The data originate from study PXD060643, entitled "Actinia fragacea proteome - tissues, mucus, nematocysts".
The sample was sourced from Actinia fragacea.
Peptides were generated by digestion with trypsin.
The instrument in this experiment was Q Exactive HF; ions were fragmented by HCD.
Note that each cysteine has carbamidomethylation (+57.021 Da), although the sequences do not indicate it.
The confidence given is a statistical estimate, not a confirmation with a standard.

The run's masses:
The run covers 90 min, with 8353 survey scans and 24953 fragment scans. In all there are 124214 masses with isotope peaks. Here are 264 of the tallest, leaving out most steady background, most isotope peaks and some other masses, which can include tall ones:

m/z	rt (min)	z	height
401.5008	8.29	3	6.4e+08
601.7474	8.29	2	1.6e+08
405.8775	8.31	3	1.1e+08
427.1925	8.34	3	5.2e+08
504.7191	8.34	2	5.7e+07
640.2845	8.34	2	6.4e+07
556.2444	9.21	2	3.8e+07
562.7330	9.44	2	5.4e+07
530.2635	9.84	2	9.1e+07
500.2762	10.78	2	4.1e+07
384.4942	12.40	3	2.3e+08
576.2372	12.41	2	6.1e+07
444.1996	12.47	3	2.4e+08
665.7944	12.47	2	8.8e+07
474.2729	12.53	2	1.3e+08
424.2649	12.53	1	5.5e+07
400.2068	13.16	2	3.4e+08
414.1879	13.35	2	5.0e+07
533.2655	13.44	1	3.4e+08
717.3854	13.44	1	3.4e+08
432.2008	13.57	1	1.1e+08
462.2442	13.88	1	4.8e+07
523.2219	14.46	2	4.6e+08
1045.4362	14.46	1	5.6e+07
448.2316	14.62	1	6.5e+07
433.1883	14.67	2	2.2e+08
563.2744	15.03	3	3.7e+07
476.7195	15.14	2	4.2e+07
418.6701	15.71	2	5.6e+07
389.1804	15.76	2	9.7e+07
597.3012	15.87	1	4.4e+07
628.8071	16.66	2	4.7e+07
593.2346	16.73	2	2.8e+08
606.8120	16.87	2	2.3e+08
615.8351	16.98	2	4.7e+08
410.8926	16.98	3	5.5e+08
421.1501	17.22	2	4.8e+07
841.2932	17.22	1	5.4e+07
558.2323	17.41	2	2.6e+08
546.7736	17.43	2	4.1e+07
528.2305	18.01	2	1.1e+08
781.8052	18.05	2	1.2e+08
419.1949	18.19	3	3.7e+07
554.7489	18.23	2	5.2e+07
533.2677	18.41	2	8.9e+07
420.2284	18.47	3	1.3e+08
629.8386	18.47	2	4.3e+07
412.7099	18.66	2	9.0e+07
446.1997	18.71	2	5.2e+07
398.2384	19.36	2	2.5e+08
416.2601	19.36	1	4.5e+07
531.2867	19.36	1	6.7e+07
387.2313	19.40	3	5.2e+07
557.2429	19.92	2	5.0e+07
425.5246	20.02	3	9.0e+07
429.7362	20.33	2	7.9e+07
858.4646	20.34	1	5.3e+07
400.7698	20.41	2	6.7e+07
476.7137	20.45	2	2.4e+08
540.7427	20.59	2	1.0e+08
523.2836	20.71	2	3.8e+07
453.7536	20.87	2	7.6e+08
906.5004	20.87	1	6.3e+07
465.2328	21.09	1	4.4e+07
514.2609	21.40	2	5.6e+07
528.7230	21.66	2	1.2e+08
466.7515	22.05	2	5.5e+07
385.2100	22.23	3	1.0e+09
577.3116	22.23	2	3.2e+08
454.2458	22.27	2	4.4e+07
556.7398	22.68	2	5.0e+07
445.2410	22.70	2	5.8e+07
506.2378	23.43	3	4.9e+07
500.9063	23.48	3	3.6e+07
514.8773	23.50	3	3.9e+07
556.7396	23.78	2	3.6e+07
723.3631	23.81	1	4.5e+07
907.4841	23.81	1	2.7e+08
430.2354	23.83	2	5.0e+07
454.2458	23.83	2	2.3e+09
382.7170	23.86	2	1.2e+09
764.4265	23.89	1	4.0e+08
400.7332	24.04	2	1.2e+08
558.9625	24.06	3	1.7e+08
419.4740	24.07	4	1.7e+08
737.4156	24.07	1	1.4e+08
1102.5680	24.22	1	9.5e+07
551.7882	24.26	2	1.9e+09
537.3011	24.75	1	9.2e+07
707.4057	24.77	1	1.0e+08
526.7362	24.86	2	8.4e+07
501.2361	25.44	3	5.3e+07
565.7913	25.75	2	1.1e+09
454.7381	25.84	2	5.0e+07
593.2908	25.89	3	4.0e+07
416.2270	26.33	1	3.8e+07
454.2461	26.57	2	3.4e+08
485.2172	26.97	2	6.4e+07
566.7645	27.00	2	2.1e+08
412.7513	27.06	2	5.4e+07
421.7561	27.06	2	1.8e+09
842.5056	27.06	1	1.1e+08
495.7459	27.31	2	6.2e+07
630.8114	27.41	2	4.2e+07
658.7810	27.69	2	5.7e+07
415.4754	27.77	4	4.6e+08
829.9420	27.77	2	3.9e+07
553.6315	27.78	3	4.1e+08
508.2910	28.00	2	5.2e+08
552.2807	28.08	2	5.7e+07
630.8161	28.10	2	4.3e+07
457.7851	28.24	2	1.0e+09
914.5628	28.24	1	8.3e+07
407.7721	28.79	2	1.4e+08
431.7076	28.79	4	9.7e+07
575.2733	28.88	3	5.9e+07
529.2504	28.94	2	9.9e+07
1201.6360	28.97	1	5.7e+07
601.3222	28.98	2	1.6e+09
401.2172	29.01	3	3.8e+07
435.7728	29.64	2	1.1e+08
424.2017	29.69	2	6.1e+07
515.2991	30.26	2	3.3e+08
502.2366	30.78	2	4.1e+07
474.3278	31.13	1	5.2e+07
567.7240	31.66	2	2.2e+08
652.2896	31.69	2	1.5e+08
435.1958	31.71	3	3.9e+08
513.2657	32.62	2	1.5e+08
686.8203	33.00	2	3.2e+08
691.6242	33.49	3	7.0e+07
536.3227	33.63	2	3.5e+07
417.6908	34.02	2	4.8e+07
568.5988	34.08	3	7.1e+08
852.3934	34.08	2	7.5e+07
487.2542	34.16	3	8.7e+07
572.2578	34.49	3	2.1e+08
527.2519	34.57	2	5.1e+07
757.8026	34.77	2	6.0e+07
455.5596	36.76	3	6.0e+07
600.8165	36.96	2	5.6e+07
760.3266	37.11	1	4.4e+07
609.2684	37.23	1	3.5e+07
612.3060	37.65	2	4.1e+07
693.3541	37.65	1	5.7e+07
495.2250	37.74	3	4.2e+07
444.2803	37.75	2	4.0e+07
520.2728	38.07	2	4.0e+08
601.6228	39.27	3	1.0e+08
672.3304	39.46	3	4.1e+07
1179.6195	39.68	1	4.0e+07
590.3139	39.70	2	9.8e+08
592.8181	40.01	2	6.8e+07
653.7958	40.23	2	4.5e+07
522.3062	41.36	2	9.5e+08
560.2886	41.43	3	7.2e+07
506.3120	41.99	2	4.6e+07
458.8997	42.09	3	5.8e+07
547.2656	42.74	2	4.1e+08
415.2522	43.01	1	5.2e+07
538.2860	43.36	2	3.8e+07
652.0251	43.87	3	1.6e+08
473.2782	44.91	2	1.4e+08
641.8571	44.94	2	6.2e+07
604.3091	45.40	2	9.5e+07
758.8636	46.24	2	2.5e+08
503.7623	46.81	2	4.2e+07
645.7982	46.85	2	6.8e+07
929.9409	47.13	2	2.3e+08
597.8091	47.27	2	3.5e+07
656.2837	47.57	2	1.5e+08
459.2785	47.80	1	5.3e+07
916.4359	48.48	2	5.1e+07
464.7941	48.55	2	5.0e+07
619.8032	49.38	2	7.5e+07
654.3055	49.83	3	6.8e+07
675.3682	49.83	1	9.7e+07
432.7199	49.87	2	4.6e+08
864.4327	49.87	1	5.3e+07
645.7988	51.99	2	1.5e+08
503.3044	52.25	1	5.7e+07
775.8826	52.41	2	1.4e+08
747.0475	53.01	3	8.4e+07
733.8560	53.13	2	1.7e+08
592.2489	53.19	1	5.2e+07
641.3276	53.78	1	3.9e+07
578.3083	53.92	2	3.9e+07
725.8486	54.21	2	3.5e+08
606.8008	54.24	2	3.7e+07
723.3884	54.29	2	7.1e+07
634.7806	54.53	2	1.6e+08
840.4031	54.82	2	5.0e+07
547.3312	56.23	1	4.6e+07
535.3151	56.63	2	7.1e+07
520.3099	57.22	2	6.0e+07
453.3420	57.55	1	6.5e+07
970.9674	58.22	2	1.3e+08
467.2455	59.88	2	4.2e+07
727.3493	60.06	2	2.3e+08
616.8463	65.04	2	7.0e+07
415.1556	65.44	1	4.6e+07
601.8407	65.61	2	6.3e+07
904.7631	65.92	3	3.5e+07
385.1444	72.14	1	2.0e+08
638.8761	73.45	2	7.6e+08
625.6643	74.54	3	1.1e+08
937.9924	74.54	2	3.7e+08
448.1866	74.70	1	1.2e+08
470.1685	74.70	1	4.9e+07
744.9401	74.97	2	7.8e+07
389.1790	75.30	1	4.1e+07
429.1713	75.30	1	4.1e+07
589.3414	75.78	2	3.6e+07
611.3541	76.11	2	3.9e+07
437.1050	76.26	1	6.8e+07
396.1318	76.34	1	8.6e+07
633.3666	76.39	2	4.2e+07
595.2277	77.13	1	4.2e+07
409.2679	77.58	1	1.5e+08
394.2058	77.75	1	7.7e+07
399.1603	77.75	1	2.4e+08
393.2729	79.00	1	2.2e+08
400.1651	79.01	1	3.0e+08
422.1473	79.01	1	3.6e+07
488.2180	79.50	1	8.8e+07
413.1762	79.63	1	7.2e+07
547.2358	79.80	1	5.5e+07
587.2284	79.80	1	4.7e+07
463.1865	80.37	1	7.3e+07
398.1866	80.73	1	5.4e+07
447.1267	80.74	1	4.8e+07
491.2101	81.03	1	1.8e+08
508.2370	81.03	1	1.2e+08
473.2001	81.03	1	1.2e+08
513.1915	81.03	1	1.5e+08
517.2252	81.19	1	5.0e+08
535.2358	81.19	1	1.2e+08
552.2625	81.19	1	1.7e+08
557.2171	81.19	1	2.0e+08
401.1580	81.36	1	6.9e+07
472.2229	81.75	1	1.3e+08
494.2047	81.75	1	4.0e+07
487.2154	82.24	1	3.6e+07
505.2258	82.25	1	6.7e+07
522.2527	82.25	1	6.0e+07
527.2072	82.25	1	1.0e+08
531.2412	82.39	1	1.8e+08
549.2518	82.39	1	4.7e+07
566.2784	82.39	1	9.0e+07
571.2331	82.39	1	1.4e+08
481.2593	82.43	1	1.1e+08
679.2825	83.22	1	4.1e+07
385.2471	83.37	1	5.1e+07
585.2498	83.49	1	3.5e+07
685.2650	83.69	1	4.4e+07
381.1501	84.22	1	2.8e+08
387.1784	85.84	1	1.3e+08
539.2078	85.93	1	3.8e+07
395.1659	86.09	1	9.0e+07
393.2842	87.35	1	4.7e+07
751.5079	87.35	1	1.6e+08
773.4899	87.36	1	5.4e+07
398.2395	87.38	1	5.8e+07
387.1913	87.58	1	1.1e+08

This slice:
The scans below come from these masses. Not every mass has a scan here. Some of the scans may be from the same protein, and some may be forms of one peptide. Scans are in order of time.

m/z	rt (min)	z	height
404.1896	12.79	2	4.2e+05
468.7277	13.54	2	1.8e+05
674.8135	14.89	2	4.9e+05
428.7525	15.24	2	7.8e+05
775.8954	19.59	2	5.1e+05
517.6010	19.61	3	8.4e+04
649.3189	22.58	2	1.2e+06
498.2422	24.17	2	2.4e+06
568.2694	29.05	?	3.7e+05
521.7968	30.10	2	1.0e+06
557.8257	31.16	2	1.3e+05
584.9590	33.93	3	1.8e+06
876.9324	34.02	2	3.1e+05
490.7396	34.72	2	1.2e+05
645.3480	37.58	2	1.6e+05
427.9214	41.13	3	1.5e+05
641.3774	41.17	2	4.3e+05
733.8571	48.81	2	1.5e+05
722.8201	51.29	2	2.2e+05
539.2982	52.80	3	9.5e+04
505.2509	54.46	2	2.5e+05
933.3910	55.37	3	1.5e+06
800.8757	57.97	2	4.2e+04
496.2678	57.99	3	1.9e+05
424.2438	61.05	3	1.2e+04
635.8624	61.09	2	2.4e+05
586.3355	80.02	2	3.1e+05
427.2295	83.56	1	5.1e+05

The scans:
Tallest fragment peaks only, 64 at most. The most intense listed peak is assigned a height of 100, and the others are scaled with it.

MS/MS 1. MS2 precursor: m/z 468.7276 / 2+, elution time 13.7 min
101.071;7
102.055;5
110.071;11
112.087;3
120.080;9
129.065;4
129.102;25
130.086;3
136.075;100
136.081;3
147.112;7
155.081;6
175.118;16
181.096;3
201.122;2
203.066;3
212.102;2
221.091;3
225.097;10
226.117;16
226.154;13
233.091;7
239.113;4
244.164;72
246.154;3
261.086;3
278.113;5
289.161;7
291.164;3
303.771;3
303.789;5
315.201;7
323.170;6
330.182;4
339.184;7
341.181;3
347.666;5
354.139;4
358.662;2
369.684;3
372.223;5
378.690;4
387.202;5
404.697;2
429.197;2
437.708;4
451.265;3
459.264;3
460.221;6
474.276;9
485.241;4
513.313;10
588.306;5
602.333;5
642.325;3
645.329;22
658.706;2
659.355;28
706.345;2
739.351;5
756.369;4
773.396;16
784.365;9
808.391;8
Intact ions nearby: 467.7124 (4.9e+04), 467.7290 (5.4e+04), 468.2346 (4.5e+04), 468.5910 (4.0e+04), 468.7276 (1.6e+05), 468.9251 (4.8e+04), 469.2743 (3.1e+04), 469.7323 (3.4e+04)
Match: GAYGENVAR
Match probability: 0.80
Alternatives: none
Peak annotations: [(136.075, "immonium Y"), (645.329, "y6"), (175.118, "y1"), (808.391, "y7"), (101.071, "a2"), (323.170, "y6^2"), (588.306, "y5"), (102.055, "immonium E"), (129.065, "b2"), (459.264, "y4"), (246.154, "y2"), (112.087, "immonium R-NH3"), (404.697, "y7^2")]

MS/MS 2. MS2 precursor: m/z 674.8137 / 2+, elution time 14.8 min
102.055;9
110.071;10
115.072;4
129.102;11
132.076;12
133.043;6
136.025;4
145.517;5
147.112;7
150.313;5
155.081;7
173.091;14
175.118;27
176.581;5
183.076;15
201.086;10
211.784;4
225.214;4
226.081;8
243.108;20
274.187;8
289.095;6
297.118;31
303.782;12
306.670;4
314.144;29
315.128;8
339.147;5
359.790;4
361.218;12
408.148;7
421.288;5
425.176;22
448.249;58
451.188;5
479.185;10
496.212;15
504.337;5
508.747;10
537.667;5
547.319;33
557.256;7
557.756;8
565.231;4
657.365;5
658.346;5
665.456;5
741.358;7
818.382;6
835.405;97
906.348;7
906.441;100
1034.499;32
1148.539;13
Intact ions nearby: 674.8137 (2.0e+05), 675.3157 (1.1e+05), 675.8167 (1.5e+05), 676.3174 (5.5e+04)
Match: EANQACQVSSVR
Match probability: 0.99
Alternatives: none
Peak annotations: [(906.441, "y8"), (835.405, "y7"), (448.249, "y4"), (547.319, "y5"), (1034.499, "y9"), (297.118, "b3-H2O"), (314.144, "internal ANQ"), (175.118, "y1"), (425.176, "b4-H2O"), (243.108, "internal NQ"), (496.212, "b5-H2O"), (183.076, "b2-H2O"), (173.091, "a2"), (1148.539, "y10"), (361.218, "y3"), (508.747, "y9-H2O^2"), (201.086, "b2"), (102.055, "a1"), (315.128, "b3"), (274.187, "y2"), (818.382, "y7-NH3"), (133.043, "immonium C(cam)"), (289.095, "internal CQ"), (658.346, "y6-NH3"), (657.365, "y6-H2O")]

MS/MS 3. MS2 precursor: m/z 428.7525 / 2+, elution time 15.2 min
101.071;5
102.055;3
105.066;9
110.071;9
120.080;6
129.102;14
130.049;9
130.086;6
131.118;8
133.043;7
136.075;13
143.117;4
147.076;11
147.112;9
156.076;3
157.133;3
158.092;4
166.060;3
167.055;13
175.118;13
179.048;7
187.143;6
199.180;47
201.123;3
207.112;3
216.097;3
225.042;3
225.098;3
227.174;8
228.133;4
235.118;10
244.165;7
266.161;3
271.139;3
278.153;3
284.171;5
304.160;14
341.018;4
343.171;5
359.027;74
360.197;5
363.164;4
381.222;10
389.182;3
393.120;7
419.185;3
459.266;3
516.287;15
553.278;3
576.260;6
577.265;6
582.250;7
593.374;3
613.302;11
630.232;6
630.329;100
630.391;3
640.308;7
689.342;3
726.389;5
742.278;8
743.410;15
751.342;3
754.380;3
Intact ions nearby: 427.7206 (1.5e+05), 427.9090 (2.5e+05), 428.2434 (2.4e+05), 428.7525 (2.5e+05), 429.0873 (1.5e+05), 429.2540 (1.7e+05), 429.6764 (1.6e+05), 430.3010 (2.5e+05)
Match: IINGVNAR
Match probability: 0.99
Alternatives: none
Peak annotations: [(630.329, "y6"), (199.180, "a2"), (516.287, "y5"), (743.410, "y7"), (175.118, "y1"), (613.302, "y6-NH3"), (227.174, "b2"), (726.389, "y7-NH3"), (343.171, "y3-NH3"), (360.197, "y3"), (158.092, "y1-NH3"), (271.139, "internal NGV"), (459.266, "y4")]

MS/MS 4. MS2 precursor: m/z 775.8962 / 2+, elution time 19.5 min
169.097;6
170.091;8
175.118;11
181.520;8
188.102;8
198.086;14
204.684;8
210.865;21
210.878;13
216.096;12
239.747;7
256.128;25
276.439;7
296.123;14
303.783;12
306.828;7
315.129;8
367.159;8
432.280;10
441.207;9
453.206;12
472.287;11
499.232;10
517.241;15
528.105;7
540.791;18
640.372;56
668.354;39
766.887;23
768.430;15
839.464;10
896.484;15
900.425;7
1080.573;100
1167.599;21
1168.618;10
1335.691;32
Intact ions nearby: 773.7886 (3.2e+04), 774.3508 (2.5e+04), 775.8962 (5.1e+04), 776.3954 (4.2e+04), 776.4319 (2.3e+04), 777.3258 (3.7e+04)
Match: QSPASPSGAQPAPTVR
Match probability: 0.99
Alternatives: none
Peak annotations: [(1080.573, "y11"), (640.372, "y6"), (668.354, "y14^2"), (1335.691, "y14"), (256.128, "internal SPA"), (766.887, "precursor-H2O^2"), (1167.599, "y12"), (540.791, "y11^2"), (768.430, "y7"), (896.484, "y9"), (198.086, "b2-H2O"), (296.123, "b3-NH3"), (216.096, "b2"), (453.206, "b5-H2O"), (175.118, "y1"), (472.287, "y4"), (839.464, "y8"), (441.207, "internal PSGAQ"), (188.102, "a2"), (367.159, "b4-NH3"), (169.097, "internal PA")]

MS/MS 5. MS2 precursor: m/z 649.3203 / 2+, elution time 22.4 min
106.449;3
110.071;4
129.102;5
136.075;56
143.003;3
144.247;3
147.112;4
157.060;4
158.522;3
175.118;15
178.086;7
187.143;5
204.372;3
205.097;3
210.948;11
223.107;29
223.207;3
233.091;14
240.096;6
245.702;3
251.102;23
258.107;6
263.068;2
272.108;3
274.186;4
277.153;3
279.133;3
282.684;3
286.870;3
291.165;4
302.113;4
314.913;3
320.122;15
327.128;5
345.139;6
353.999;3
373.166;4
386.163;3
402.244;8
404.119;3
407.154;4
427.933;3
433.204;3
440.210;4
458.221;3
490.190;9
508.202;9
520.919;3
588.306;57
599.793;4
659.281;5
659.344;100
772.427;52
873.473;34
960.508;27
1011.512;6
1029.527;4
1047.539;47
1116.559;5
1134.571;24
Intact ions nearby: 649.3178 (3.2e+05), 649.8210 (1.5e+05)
Match: YSSSTIAGEQVR
Match probability: 0.99
Alternatives: none
Peak annotations: [(659.344, "y6"), (588.306, "y5"), (136.075, "immonium Y"), (772.427, "y7"), (1047.539, "y10"), (873.473, "y8"), (223.107, "a2"), (960.508, "y9"), (1134.571, "y11"), (251.102, "b2"), (320.122, "b3-H2O"), (175.118, "y1"), (233.091, "b2-H2O"), (508.202, "b5-H2O"), (402.244, "y3"), (258.107, "internal EQ"), (240.096, "internal EQ-H2O"), (1116.559, "y11-H2O"), (407.154, "b4-H2O"), (1029.527, "y10-H2O"), (274.186, "y2"), (386.163, "internal AGEQ")]

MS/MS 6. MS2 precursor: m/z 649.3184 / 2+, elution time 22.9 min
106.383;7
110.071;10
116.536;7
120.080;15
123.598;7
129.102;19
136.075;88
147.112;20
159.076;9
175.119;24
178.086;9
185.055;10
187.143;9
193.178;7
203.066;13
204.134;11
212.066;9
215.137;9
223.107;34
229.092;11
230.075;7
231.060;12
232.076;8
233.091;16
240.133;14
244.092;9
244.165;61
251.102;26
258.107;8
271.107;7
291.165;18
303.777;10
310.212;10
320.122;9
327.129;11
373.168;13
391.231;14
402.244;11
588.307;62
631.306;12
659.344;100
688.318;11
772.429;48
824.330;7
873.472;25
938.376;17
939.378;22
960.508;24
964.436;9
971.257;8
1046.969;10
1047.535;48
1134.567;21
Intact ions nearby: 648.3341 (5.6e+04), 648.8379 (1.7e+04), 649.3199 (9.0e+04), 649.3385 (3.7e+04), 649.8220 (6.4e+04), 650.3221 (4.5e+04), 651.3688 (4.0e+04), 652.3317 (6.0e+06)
The same precursor as scan 5. Shared peaks include scan 5's y3, y5, y6, y7, y8, y9, y10 and y11.
Match: YSSSTIAGEQVR
Match probability: 0.99
Alternatives: none
Peak annotations: [(659.344, "y6"), (136.075, "immonium Y"), (588.307, "y5"), (1047.535, "y10"), (772.429, "y7"), (223.107, "a2"), (251.102, "b2"), (873.472, "y8"), (960.508, "y9"), (175.119, "y1"), (1134.567, "y11"), (233.091, "b2-H2O"), (402.244, "y3"), (320.122, "b3-H2O"), (215.137, "internal TI"), (187.143, "internal TI-CO"), (258.107, "internal EQ")]

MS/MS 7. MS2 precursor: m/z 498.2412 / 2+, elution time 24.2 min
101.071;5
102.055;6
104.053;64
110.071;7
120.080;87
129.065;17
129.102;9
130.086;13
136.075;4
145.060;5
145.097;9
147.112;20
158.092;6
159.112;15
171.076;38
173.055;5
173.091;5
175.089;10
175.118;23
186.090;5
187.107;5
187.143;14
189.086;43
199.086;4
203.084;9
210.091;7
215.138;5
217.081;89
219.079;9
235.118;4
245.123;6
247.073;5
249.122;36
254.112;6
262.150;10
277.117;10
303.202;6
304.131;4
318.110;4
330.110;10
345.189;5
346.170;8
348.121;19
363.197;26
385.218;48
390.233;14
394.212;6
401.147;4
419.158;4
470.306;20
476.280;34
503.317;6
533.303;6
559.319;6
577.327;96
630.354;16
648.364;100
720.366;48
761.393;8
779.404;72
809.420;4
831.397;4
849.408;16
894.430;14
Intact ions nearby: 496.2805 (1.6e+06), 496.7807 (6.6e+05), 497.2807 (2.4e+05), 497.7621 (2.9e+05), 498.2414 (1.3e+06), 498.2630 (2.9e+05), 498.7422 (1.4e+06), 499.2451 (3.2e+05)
Match: TDMATLTSR
Match probability: 0.99
Alternatives: none
Peak annotations: [(648.364, "y6"), (577.327, "y5"), (217.081, "b2"), (779.404, "y7"), (104.053, "immonium M"), (189.086, "a2"), (476.280, "y4"), (363.197, "y3"), (175.118, "y1"), (348.121, "b3"), (630.354, "y6-H2O"), (894.430, "y8"), (187.143, "internal TL-CO"), (330.110, "b3-H2O"), (175.089, "internal MA-CO"), (262.150, "y2"), (145.097, "internal AT-CO"), (219.079, "internal DM-CO"), (203.084, "internal MA"), (761.393, "y7-H2O"), (346.170, "y3-NH3"), (158.092, "y1-NH3"), (245.123, "y2-NH3"), (559.319, "y5-H2O"), (345.189, "y3-H2O"), (247.073, "internal DM"), (215.138, "internal TL"), (173.091, "internal AT"), (401.147, "b4-H2O"), (419.158, "b4"), (304.131, "internal MAT"), (318.110, "internal DMA")]

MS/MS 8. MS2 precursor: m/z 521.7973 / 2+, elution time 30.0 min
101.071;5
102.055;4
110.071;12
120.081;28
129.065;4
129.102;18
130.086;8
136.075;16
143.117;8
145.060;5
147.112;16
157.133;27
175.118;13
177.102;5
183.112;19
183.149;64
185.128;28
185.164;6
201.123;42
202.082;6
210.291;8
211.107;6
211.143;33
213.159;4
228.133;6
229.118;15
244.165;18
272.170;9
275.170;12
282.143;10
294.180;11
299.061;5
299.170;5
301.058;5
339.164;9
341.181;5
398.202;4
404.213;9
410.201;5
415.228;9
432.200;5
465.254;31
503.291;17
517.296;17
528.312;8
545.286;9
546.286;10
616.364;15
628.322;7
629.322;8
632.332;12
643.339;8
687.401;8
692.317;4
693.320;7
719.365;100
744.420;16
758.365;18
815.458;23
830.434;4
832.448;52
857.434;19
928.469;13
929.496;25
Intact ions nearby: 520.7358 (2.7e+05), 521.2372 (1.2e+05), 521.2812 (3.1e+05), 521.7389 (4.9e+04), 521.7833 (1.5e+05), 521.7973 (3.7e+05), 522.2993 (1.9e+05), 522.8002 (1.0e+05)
Match: LPISESQIR
Match probability: 0.99
Alternatives: none
Peak annotations: [(719.365, "y6"), (183.149, "a2"), (832.448, "y7"), (211.143, "b2"), (465.254, "y8^2"), (929.496, "y8"), (503.291, "y4"), (175.118, "y1"), (632.332, "y5"), (101.071, "immonium Q"), (102.055, "immonium E")]

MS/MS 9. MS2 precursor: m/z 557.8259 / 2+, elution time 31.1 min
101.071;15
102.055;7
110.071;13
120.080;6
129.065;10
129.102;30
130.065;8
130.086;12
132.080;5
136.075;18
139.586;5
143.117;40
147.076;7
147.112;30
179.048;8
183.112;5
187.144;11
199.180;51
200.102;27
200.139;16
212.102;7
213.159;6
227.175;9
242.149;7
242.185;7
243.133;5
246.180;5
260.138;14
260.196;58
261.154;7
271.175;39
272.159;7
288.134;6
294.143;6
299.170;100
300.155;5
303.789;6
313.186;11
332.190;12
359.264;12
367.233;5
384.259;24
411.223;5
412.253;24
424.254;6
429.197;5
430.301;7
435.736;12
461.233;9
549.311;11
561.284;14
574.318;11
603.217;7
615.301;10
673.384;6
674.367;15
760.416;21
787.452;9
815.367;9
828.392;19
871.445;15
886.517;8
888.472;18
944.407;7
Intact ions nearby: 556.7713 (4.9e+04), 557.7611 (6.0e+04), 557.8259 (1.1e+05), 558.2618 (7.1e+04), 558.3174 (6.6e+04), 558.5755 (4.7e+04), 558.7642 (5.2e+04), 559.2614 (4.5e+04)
Match: IIQSVLEANK
Match probability: 0.99
Alternatives: none
Peak annotations: [(199.180, "a2"), (129.102, "y1-H2O"), (147.112, "y1"), (760.416, "y7"), (888.472, "y8"), (101.071, "immonium Q"), (871.445, "y8-NH3"), (332.190, "y3"), (130.086, "y1-NH3"), (435.736, "y8-H2O^2"), (549.311, "precursor-NH3^2"), (574.318, "y5"), (227.175, "b2"), (461.233, "y4"), (102.055, "immonium E"), (261.154, "y2"), (673.384, "y6"), (424.254, "b4-H2O")]

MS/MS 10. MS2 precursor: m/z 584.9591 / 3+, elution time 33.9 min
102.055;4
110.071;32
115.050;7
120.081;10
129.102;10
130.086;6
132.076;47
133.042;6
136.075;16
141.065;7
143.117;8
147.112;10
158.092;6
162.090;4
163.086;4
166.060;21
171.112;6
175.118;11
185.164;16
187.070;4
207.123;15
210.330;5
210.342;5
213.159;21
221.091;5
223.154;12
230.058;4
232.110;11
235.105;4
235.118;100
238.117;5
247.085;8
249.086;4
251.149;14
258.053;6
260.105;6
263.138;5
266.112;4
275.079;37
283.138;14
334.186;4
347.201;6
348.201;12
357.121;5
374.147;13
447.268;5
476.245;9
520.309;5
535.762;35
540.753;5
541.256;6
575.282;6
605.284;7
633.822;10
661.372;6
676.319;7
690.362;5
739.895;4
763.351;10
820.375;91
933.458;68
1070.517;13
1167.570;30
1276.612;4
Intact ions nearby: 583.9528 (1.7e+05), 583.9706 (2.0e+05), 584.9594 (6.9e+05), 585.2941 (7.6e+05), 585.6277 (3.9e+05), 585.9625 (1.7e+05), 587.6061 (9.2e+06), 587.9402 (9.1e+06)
Match: NCVIVPHIGSAEEATR
Match probability: 0.99
Alternatives: none
Peak annotations: [(235.118, "internal PH"), (820.375, "y8"), (933.458, "y9"), (275.079, "b2"), (535.762, "y10^2"), (110.071, "immonium H"), (1167.570, "y11"), (213.159, "internal VI"), (185.164, "internal VI-CO"), (207.123, "internal PH-CO"), (251.149, "internal HI"), (1070.517, "y10"), (374.147, "b3"), (223.154, "internal HI-CO"), (348.201, "internal PHI"), (232.110, "internal CV-CO"), (175.118, "y1"), (763.351, "y7"), (633.822, "y12^2"), (476.245, "y4"), (143.117, "internal IG-CO"), (247.085, "a2"), (605.284, "y5"), (676.319, "y6"), (133.042, "immonium C(cam)"), (158.092, "y1-NH3"), (260.105, "internal CV"), (171.112, "internal IG"), (575.282, "y11-H2O^2"), (347.201, "y3"), (258.053, "b2-NH3"), (690.362, "y13^2"), (447.268, "internal IVPH"), (357.121, "b3-NH3"), (739.895, "y14^2"), (102.055, "immonium E"), (334.186, "internal VPH")]

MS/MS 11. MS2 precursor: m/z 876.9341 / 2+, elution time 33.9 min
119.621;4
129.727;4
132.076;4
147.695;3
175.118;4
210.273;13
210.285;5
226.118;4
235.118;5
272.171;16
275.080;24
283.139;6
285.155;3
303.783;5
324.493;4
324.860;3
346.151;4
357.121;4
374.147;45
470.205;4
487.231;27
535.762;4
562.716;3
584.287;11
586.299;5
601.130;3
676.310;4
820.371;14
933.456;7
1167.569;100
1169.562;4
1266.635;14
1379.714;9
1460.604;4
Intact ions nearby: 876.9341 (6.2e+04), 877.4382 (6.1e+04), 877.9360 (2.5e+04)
The same neutral mass as scan 10, in a different charge state and at about the same time. Recurring here: scan 10's b2, b3, y1, y8, y9, y10^2 and y11.
Match: NCVIVPHIGSAEEATR
Match probability: 0.99
Alternatives: none
Peak annotations: [(1167.569, "y11"), (374.147, "b3"), (487.231, "b4"), (275.080, "b2"), (820.371, "y8"), (1266.635, "y12"), (584.287, "y11^2"), (1379.714, "y13"), (933.456, "y9"), (586.299, "b5"), (235.118, "internal PH"), (470.205, "b4-NH3"), (535.762, "y10^2"), (357.121, "b3-NH3"), (175.118, "y1"), (346.151, "a3")]

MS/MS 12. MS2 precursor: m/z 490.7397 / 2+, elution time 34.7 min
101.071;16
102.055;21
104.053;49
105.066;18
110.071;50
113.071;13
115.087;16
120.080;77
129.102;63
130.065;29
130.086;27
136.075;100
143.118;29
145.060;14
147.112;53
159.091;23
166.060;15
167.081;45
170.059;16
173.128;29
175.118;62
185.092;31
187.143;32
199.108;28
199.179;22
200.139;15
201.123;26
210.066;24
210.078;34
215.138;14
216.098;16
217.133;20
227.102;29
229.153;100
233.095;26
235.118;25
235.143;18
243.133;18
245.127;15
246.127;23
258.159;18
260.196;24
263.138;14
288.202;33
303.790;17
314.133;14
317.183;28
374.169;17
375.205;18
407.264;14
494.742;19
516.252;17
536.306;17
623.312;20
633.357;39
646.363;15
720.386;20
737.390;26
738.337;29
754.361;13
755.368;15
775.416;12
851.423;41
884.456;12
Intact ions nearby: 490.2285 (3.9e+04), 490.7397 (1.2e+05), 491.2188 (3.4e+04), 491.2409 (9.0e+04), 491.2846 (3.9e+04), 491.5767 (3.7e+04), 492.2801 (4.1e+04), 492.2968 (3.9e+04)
Match: EMSPEFIK
Match probability: 0.99
Alternatives: none
Peak annotations: [(120.080, "immonium F"), (129.102, "y1-H2O"), (147.112, "y1"), (104.053, "immonium M"), (851.423, "y7"), (633.357, "y5"), (317.183, "y5^2"), (130.086, "y1-NH3"), (233.095, "a2"), (260.196, "y2"), (102.055, "a1"), (720.386, "y6"), (374.169, "internal PEF"), (536.306, "y4"), (407.264, "y3"), (314.133, "internal SPE")]

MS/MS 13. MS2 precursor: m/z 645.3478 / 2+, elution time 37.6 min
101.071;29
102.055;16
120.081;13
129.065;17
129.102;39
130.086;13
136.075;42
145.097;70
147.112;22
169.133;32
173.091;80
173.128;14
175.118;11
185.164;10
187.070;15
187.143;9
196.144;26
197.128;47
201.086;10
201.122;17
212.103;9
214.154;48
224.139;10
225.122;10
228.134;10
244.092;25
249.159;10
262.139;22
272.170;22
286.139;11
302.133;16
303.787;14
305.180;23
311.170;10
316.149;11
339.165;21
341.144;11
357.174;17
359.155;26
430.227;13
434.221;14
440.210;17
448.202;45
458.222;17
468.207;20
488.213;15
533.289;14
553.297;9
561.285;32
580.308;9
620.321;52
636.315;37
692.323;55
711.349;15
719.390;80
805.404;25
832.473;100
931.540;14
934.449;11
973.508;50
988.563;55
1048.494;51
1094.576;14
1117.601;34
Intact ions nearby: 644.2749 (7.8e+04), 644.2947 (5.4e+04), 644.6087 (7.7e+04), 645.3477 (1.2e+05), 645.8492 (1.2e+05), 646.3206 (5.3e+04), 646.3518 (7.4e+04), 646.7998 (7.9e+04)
Match: TAEGVIVSVESAK
Match probability: 0.99
Alternatives: none
Peak annotations: [(832.473, "y8"), (173.091, "b2"), (719.390, "y7"), (145.097, "a2"), (988.563, "y10"), (620.321, "y6"), (129.102, "y1-H2O"), (1117.601, "y11"), (359.155, "b4"), (305.180, "y3"), (147.112, "y1"), (357.174, "internal AEGV"), (440.210, "b5-H2O"), (201.122, "y2-NH3"), (458.222, "b5"), (302.133, "b3"), (102.055, "immonium E"), (187.070, "internal EG"), (931.540, "y9"), (434.221, "y4"), (533.289, "y5"), (430.227, "a5"), (130.086, "y1-NH3"), (341.144, "b4-H2O"), (286.139, "internal EGV"), (316.149, "internal SVE"), (201.086, "internal AE"), (553.297, "b6-H2O")]

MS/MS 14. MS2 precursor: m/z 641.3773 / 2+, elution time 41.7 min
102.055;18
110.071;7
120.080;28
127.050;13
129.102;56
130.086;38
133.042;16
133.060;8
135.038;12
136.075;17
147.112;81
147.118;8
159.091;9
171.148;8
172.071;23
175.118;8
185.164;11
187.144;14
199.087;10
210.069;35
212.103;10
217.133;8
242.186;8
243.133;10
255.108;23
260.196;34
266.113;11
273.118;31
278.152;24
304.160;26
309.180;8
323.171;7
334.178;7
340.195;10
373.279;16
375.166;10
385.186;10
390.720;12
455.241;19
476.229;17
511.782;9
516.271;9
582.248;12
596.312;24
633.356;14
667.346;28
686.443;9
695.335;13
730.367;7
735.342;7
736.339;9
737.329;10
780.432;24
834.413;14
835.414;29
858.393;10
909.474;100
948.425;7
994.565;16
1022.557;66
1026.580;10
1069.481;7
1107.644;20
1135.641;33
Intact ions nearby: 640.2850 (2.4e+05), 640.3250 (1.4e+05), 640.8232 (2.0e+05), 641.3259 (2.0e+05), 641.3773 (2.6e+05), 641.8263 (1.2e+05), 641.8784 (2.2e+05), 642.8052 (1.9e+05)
Match: RVPQDAIELLK
Match probability: 0.99
Alternatives: none
Peak annotations: [(909.474, "b8"), (147.112, "y1"), (1022.557, "b9"), (129.102, "y1-H2O"), (130.086, "y1-NH3"), (260.196, "y2"), (1135.641, "b10"), (667.346, "b6"), (596.312, "b5"), (780.432, "b7"), (1107.644, "y10-H2O"), (455.241, "b8^2"), (102.055, "immonium E"), (373.279, "y3"), (994.565, "a9"), (390.720, "b7^2"), (243.133, "internal IE"), (1026.580, "y9"), (686.443, "y6"), (511.782, "b9^2"), (242.186, "y2-H2O"), (334.178, "b6^2")]

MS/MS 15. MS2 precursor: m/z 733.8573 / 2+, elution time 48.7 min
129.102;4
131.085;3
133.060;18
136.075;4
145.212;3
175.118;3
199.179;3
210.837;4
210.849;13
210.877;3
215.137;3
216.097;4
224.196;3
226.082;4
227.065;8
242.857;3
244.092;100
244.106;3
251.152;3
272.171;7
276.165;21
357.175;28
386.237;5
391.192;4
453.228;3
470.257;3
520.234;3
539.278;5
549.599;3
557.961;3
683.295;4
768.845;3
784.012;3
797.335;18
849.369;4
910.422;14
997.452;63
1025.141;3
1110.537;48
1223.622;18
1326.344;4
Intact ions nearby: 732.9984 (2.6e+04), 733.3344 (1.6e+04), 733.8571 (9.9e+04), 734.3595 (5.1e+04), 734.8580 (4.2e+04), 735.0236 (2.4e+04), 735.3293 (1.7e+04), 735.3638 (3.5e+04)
Match: DQILSINYEDTR
Match probability: 0.99
Alternatives: none
Peak annotations: [(244.092, "b2"), (997.452, "y8"), (1110.537, "y9"), (357.175, "b3"), (276.165, "y2"), (1223.622, "y10"), (797.335, "y6"), (910.422, "y7"), (227.065, "b2-NH3"), (539.278, "b5-H2O"), (136.075, "immonium Y"), (226.082, "b2-H2O"), (391.192, "y3"), (216.097, "a2"), (683.295, "y5"), (470.257, "b4"), (520.234, "y4"), (175.118, "y1"), (453.228, "b4-NH3")]

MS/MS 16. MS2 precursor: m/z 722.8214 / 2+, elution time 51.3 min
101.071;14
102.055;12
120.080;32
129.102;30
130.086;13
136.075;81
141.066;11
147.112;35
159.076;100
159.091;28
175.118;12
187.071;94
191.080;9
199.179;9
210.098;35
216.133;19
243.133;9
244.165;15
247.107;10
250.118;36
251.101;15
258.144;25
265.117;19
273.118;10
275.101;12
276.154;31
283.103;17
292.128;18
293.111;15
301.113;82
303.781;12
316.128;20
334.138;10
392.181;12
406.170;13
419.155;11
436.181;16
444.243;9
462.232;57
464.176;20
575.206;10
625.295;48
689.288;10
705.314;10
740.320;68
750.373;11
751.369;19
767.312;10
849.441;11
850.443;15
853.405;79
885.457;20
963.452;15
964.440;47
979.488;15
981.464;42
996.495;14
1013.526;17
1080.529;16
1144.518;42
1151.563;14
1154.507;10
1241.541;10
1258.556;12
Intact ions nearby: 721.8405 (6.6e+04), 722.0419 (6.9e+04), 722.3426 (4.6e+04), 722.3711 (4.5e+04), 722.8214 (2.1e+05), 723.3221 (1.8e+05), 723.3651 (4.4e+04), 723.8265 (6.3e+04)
Match: DANYQLDYWEK
Match probability: 0.99
Alternatives: none
Peak annotations: [(159.076, "a2"), (187.071, "b2"), (301.113, "b3"), (136.075, "immonium Y"), (853.405, "y6"), (740.320, "y5"), (462.232, "y3"), (625.295, "y4"), (964.440, "y7-NH3"), (981.464, "y7"), (1144.518, "y8"), (147.112, "y1"), (276.154, "y2"), (129.102, "y1-H2O"), (159.091, "immonium W"), (258.144, "y2-H2O"), (316.128, "internal WE"), (464.176, "b4"), (292.128, "internal YQ"), (283.103, "b3-H2O"), (436.181, "a4"), (963.452, "y7-H2O"), (101.071, "immonium Q"), (130.086, "y1-NH3"), (406.170, "internal NYQ"), (102.055, "immonium E"), (392.181, "internal LDY"), (575.206, "b5-NH3"), (1241.541, "y9-NH3"), (705.314, "b6"), (273.118, "a3")]

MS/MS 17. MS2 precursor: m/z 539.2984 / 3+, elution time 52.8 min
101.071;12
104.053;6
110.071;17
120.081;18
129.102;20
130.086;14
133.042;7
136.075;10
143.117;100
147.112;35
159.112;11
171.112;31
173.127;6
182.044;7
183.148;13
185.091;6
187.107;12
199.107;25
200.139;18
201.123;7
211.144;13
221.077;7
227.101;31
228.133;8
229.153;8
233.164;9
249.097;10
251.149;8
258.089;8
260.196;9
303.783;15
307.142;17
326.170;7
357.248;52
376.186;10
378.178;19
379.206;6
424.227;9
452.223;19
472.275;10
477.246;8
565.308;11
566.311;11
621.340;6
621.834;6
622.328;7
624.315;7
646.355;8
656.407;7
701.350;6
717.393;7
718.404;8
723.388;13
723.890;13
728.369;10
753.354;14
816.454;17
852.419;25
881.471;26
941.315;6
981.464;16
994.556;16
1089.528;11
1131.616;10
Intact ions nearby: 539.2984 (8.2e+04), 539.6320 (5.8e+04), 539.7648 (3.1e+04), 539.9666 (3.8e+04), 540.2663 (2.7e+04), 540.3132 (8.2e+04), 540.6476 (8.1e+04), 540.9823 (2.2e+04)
Match: AVSVQHIYFVDPLK
Match probability: 0.99
Alternatives: none
Peak annotations: [(143.117, "a2"), (357.248, "y3"), (147.112, "y1"), (171.112, "b2"), (881.471, "y7"), (129.102, "y1-H2O"), (452.223, "internal SVQH"), (120.081, "immonium F"), (200.139, "internal VQ-CO"), (110.071, "immonium H"), (994.556, "y8"), (130.086, "y1-NH3"), (723.890, "y12^2 isotope"), (723.388, "y12^2"), (211.144, "internal PL"), (183.148, "internal PL-CO"), (187.107, "internal VS"), (101.071, "immonium Q"), (566.311, "y9^2"), (159.112, "internal VS-CO"), (1131.616, "y9"), (472.275, "y4"), (136.075, "immonium Y"), (260.196, "y2"), (251.149, "internal HI"), (228.133, "internal VQ"), (718.404, "y6"), (326.170, "internal DPL"), (622.328, "b6"), (379.206, "internal QHI"), (621.340, "y10-H2O^2")]

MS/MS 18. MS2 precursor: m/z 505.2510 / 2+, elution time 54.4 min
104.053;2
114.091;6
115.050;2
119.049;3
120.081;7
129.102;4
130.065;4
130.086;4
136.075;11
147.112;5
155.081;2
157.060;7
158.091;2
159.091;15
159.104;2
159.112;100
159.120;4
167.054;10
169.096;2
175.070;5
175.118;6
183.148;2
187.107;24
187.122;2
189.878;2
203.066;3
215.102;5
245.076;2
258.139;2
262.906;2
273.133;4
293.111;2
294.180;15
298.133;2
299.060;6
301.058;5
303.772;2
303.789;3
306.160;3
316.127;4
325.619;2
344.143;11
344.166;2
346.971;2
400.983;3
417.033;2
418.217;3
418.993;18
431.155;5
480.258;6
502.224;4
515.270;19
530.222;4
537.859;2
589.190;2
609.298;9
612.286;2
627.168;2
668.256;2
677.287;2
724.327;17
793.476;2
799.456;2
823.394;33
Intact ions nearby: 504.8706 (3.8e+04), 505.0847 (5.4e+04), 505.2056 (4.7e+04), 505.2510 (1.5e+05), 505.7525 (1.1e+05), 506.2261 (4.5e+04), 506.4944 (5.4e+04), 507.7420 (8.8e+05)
Match: SVVDEWFK
Match probability: 0.99
Alternatives: none
Peak annotations: [(159.112, "a2"), (823.394, "y6"), (187.107, "b2"), (724.327, "y5"), (159.091, "immonium W"), (294.180, "y2"), (344.143, "internal VDE"), (609.298, "y4"), (120.081, "immonium F"), (480.258, "y3"), (147.112, "y1"), (431.155, "internal DEW"), (215.102, "internal VD"), (129.102, "y1-H2O"), (530.222, "internal VDEW"), (130.086, "y1-NH3"), (316.127, "internal EW"), (245.076, "internal DE"), (169.096, "b2-H2O")]

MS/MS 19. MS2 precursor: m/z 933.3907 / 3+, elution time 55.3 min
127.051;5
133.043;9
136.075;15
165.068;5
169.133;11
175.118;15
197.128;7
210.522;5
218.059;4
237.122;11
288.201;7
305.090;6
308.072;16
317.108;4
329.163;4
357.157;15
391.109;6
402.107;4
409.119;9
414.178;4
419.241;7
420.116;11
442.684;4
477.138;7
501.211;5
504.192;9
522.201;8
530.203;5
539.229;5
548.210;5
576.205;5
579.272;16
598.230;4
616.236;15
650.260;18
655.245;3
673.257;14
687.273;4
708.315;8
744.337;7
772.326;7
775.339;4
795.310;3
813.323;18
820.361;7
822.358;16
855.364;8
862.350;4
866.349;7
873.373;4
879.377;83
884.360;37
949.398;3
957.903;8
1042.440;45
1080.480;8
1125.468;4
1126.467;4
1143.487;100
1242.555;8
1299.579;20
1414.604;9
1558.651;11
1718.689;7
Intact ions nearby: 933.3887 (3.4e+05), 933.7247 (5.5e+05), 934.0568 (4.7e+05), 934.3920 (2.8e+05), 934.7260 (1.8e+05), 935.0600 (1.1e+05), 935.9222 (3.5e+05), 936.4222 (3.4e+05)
Match: no reliable match

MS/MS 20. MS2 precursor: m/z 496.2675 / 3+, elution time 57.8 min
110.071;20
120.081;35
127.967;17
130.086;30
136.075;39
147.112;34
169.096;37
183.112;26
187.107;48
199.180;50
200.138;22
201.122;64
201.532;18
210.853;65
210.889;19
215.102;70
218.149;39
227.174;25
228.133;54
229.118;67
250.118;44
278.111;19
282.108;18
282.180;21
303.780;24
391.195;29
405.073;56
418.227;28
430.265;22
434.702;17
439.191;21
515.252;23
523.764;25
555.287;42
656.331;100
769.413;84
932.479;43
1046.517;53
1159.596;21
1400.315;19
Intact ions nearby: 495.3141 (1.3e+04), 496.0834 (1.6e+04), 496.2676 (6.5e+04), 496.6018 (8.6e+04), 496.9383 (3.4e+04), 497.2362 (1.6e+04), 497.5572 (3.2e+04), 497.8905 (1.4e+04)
Match: VDLLNYITHAEAK
Match probability: 0.99
Alternatives: none
Peak annotations: [(656.331, "y6"), (769.413, "y7"), (215.102, "b2"), (229.118, "internal DL"), (201.122, "y2-NH3"), (228.133, "internal LN"), (1046.517, "y9"), (199.180, "internal LL-CO"), (187.107, "a2"), (250.118, "internal NY-CO"), (932.479, "y8"), (555.287, "y5"), (136.075, "immonium Y"), (218.149, "y2"), (147.112, "y1"), (130.086, "y1-NH3"), (391.195, "internal LNY"), (418.227, "y4"), (523.764, "y9^2"), (227.174, "internal LL"), (515.252, "y9-NH3^2"), (200.138, "y2-H2O"), (1159.596, "y10"), (439.191, "internal THAE"), (110.071, "immonium H"), (278.111, "internal NY")]

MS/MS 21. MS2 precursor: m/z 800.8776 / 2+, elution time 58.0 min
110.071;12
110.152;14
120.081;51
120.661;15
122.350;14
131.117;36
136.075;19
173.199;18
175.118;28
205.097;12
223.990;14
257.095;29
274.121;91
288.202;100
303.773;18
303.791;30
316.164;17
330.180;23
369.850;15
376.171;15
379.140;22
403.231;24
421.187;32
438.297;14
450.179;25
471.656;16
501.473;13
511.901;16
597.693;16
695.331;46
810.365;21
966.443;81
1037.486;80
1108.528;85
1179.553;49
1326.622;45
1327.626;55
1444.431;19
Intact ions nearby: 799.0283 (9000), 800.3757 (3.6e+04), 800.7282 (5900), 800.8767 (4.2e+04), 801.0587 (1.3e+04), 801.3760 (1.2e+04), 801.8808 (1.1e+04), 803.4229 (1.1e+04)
Match: LCFAAAGVDYEDLR selected as M+1
Match probability: 0.99
Alternatives: none
Peak annotations: [(288.202, "y2"), (274.121, "b2"), (1108.528, "y10"), (966.443, "y8"), (1037.486, "y9"), (1327.626, "y12 isotope"), (120.081, "immonium F"), (1179.553, "y11"), (695.331, "y5"), (1326.622, "y12"), (421.187, "b3"), (175.118, "y1"), (450.179, "internal CFAA"), (403.231, "y3"), (379.140, "internal CFA"), (810.365, "y6"), (136.075, "immonium Y")]

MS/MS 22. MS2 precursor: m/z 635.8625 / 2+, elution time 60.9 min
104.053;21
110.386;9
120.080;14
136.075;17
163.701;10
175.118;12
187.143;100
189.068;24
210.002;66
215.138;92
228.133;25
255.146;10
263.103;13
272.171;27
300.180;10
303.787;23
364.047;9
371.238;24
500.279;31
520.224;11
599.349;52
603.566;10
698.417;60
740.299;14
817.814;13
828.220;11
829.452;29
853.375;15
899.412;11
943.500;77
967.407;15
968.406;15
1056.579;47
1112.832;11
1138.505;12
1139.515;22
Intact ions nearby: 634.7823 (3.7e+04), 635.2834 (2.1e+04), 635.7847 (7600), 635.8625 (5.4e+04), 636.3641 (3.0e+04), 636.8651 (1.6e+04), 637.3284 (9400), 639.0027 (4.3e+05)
Match: TLLNMVVEVPR
Match probability: 0.99
Alternatives: none
Peak annotations: [(187.143, "a2"), (215.138, "b2"), (943.500, "y8"), (698.417, "y6"), (599.349, "y5"), (1056.579, "y9"), (500.279, "y4"), (829.452, "y7"), (272.171, "y2"), (228.133, "internal LN"), (371.238, "y3"), (104.053, "immonium M"), (175.118, "y1"), (300.180, "y5^2"), (255.146, "y2-NH3")]

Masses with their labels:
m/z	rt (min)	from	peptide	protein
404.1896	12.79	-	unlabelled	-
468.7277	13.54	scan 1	GAYGENVAR (uncertain)	Programmed cell death 6-interacting protein-like (A0A6P8IB78), if the peptide is right
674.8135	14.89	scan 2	EANQACQVSSVR	Programmed cell death 6-interacting protein-like (A0A6P8IB78)
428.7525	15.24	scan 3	IINGVNAR	Chymotrypsinogen A-like (A0A6P8INZ1)
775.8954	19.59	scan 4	QSPASPSGAQPAPTVR	PDZ and LIM domain protein 5-like isoform X2 (A0A6P8J3P7)
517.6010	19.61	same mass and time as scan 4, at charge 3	QSPASPSGAQPAPTVR	PDZ and LIM domain protein 5-like isoform X2 (A0A6P8J3P7)
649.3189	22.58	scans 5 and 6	YSSSTIAGEQVR	Chymotrypsinogen A-like (A0A6P8INZ1)
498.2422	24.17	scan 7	TDMATLTSR	Glyoxylate reductase/hydroxypyruvate reductase (A0A6P8H3Z9)
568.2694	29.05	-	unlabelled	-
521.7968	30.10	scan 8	LPISESQIR	Programmed cell death 6-interacting protein-like (A0A6P8IB78)
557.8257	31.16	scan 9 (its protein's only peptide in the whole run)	IIQSVLEANK	aldehyde dehydrogenase (NAD(+)) (A0A6P8I715) (rests on one peptide)
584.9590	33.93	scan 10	NCVIVPHIGSAEEATR	Glyoxylate reductase/hydroxypyruvate reductase (A0A6P8H3Z9)
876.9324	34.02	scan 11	NCVIVPHIGSAEEATR	Glyoxylate reductase/hydroxypyruvate reductase (A0A6P8H3Z9)
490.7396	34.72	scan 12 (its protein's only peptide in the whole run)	EMSPEFIK	NAD(P) transhydrogenase, mitochondrial (A0A6P8IV90) (rests on one peptide)
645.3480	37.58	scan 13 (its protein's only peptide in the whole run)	TAEGVIVSVESAK	Dihydrolipoyl dehydrogenase (A0A6P8H1U8) (rests on one peptide)
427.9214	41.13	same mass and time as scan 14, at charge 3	RVPQDAIELLK	Glyoxylate reductase/hydroxypyruvate reductase (A0A6P8H3Z9)
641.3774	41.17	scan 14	RVPQDAIELLK	Glyoxylate reductase/hydroxypyruvate reductase (A0A6P8H3Z9)
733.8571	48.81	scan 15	DQILSINYEDTR	PDZ and LIM domain protein 5-like isoform X2 (A0A6P8J3P7)
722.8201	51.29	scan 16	DANYQLDYWEK	Glyoxylate reductase/hydroxypyruvate reductase (A0A6P8H3Z9)
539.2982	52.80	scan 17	AVSVQHIYFVDPLK	Uncharacterized protein LOC116296384 (A0A6P8HV12)
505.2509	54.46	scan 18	SVVDEWFK	Cystathionine beta-synthase (A0A6P8IUH2)
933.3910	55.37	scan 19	unlabelled	-
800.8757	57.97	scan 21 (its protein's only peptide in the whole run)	LCFAAAGVDYEDLR selected as M+1	Hematopoietic prostaglandin D synthase-like (A0A6P8J6B4) (rests on one peptide)
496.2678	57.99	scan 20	VDLLNYITHAEAK	Cystathionine beta-synthase (A0A6P8IUH2)
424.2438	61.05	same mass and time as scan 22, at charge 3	TLLNMVVEVPR	Inorganic pyrophosphatase (A0A6P8HE66)
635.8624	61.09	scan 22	TLLNMVVEVPR	Inorganic pyrophosphatase (A0A6P8HE66)
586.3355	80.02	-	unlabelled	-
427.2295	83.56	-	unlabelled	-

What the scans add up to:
- Scans 2 and 8: 2 peptides of Programmed cell death 6-interacting protein-like (LOC116298363, A0A6P8IB78, Actinia tenebrosa). These scans cover residues 80-88 and 223-234 of its 831 residues. Scan 1 may belong here too.
- Scans 3, 5 and 6: 2 peptides of Chymotrypsinogen A-like (LOC116302839, A0A6P8INZ1, Actinia tenebrosa). These scans cover residues 38-45 and 97-108 of its 274 residues.
- Scans 4 and 15: 2 peptides of PDZ and LIM domain protein 5-like isoform X2 (LOC116308055, A0A6P8J3P7, Actinia tenebrosa). These scans cover residues 52-63 and 130-145 of its 586 residues.
- Scans 7, 10, 11, 14 and 16: 4 peptides of Glyoxylate reductase/hydroxypyruvate reductase (LOC116287637, A0A6P8H3Z9, Actinia tenebrosa). These scans cover residues 10-31 and 282-306 of its 323 residues.
- Scans 18 and 20: 2 peptides of Cystathionine beta-synthase (LOC116305218, A0A6P8IUH2, Actinia tenebrosa). These scans cover residues 297-304 and 517-529 of its 532 residues.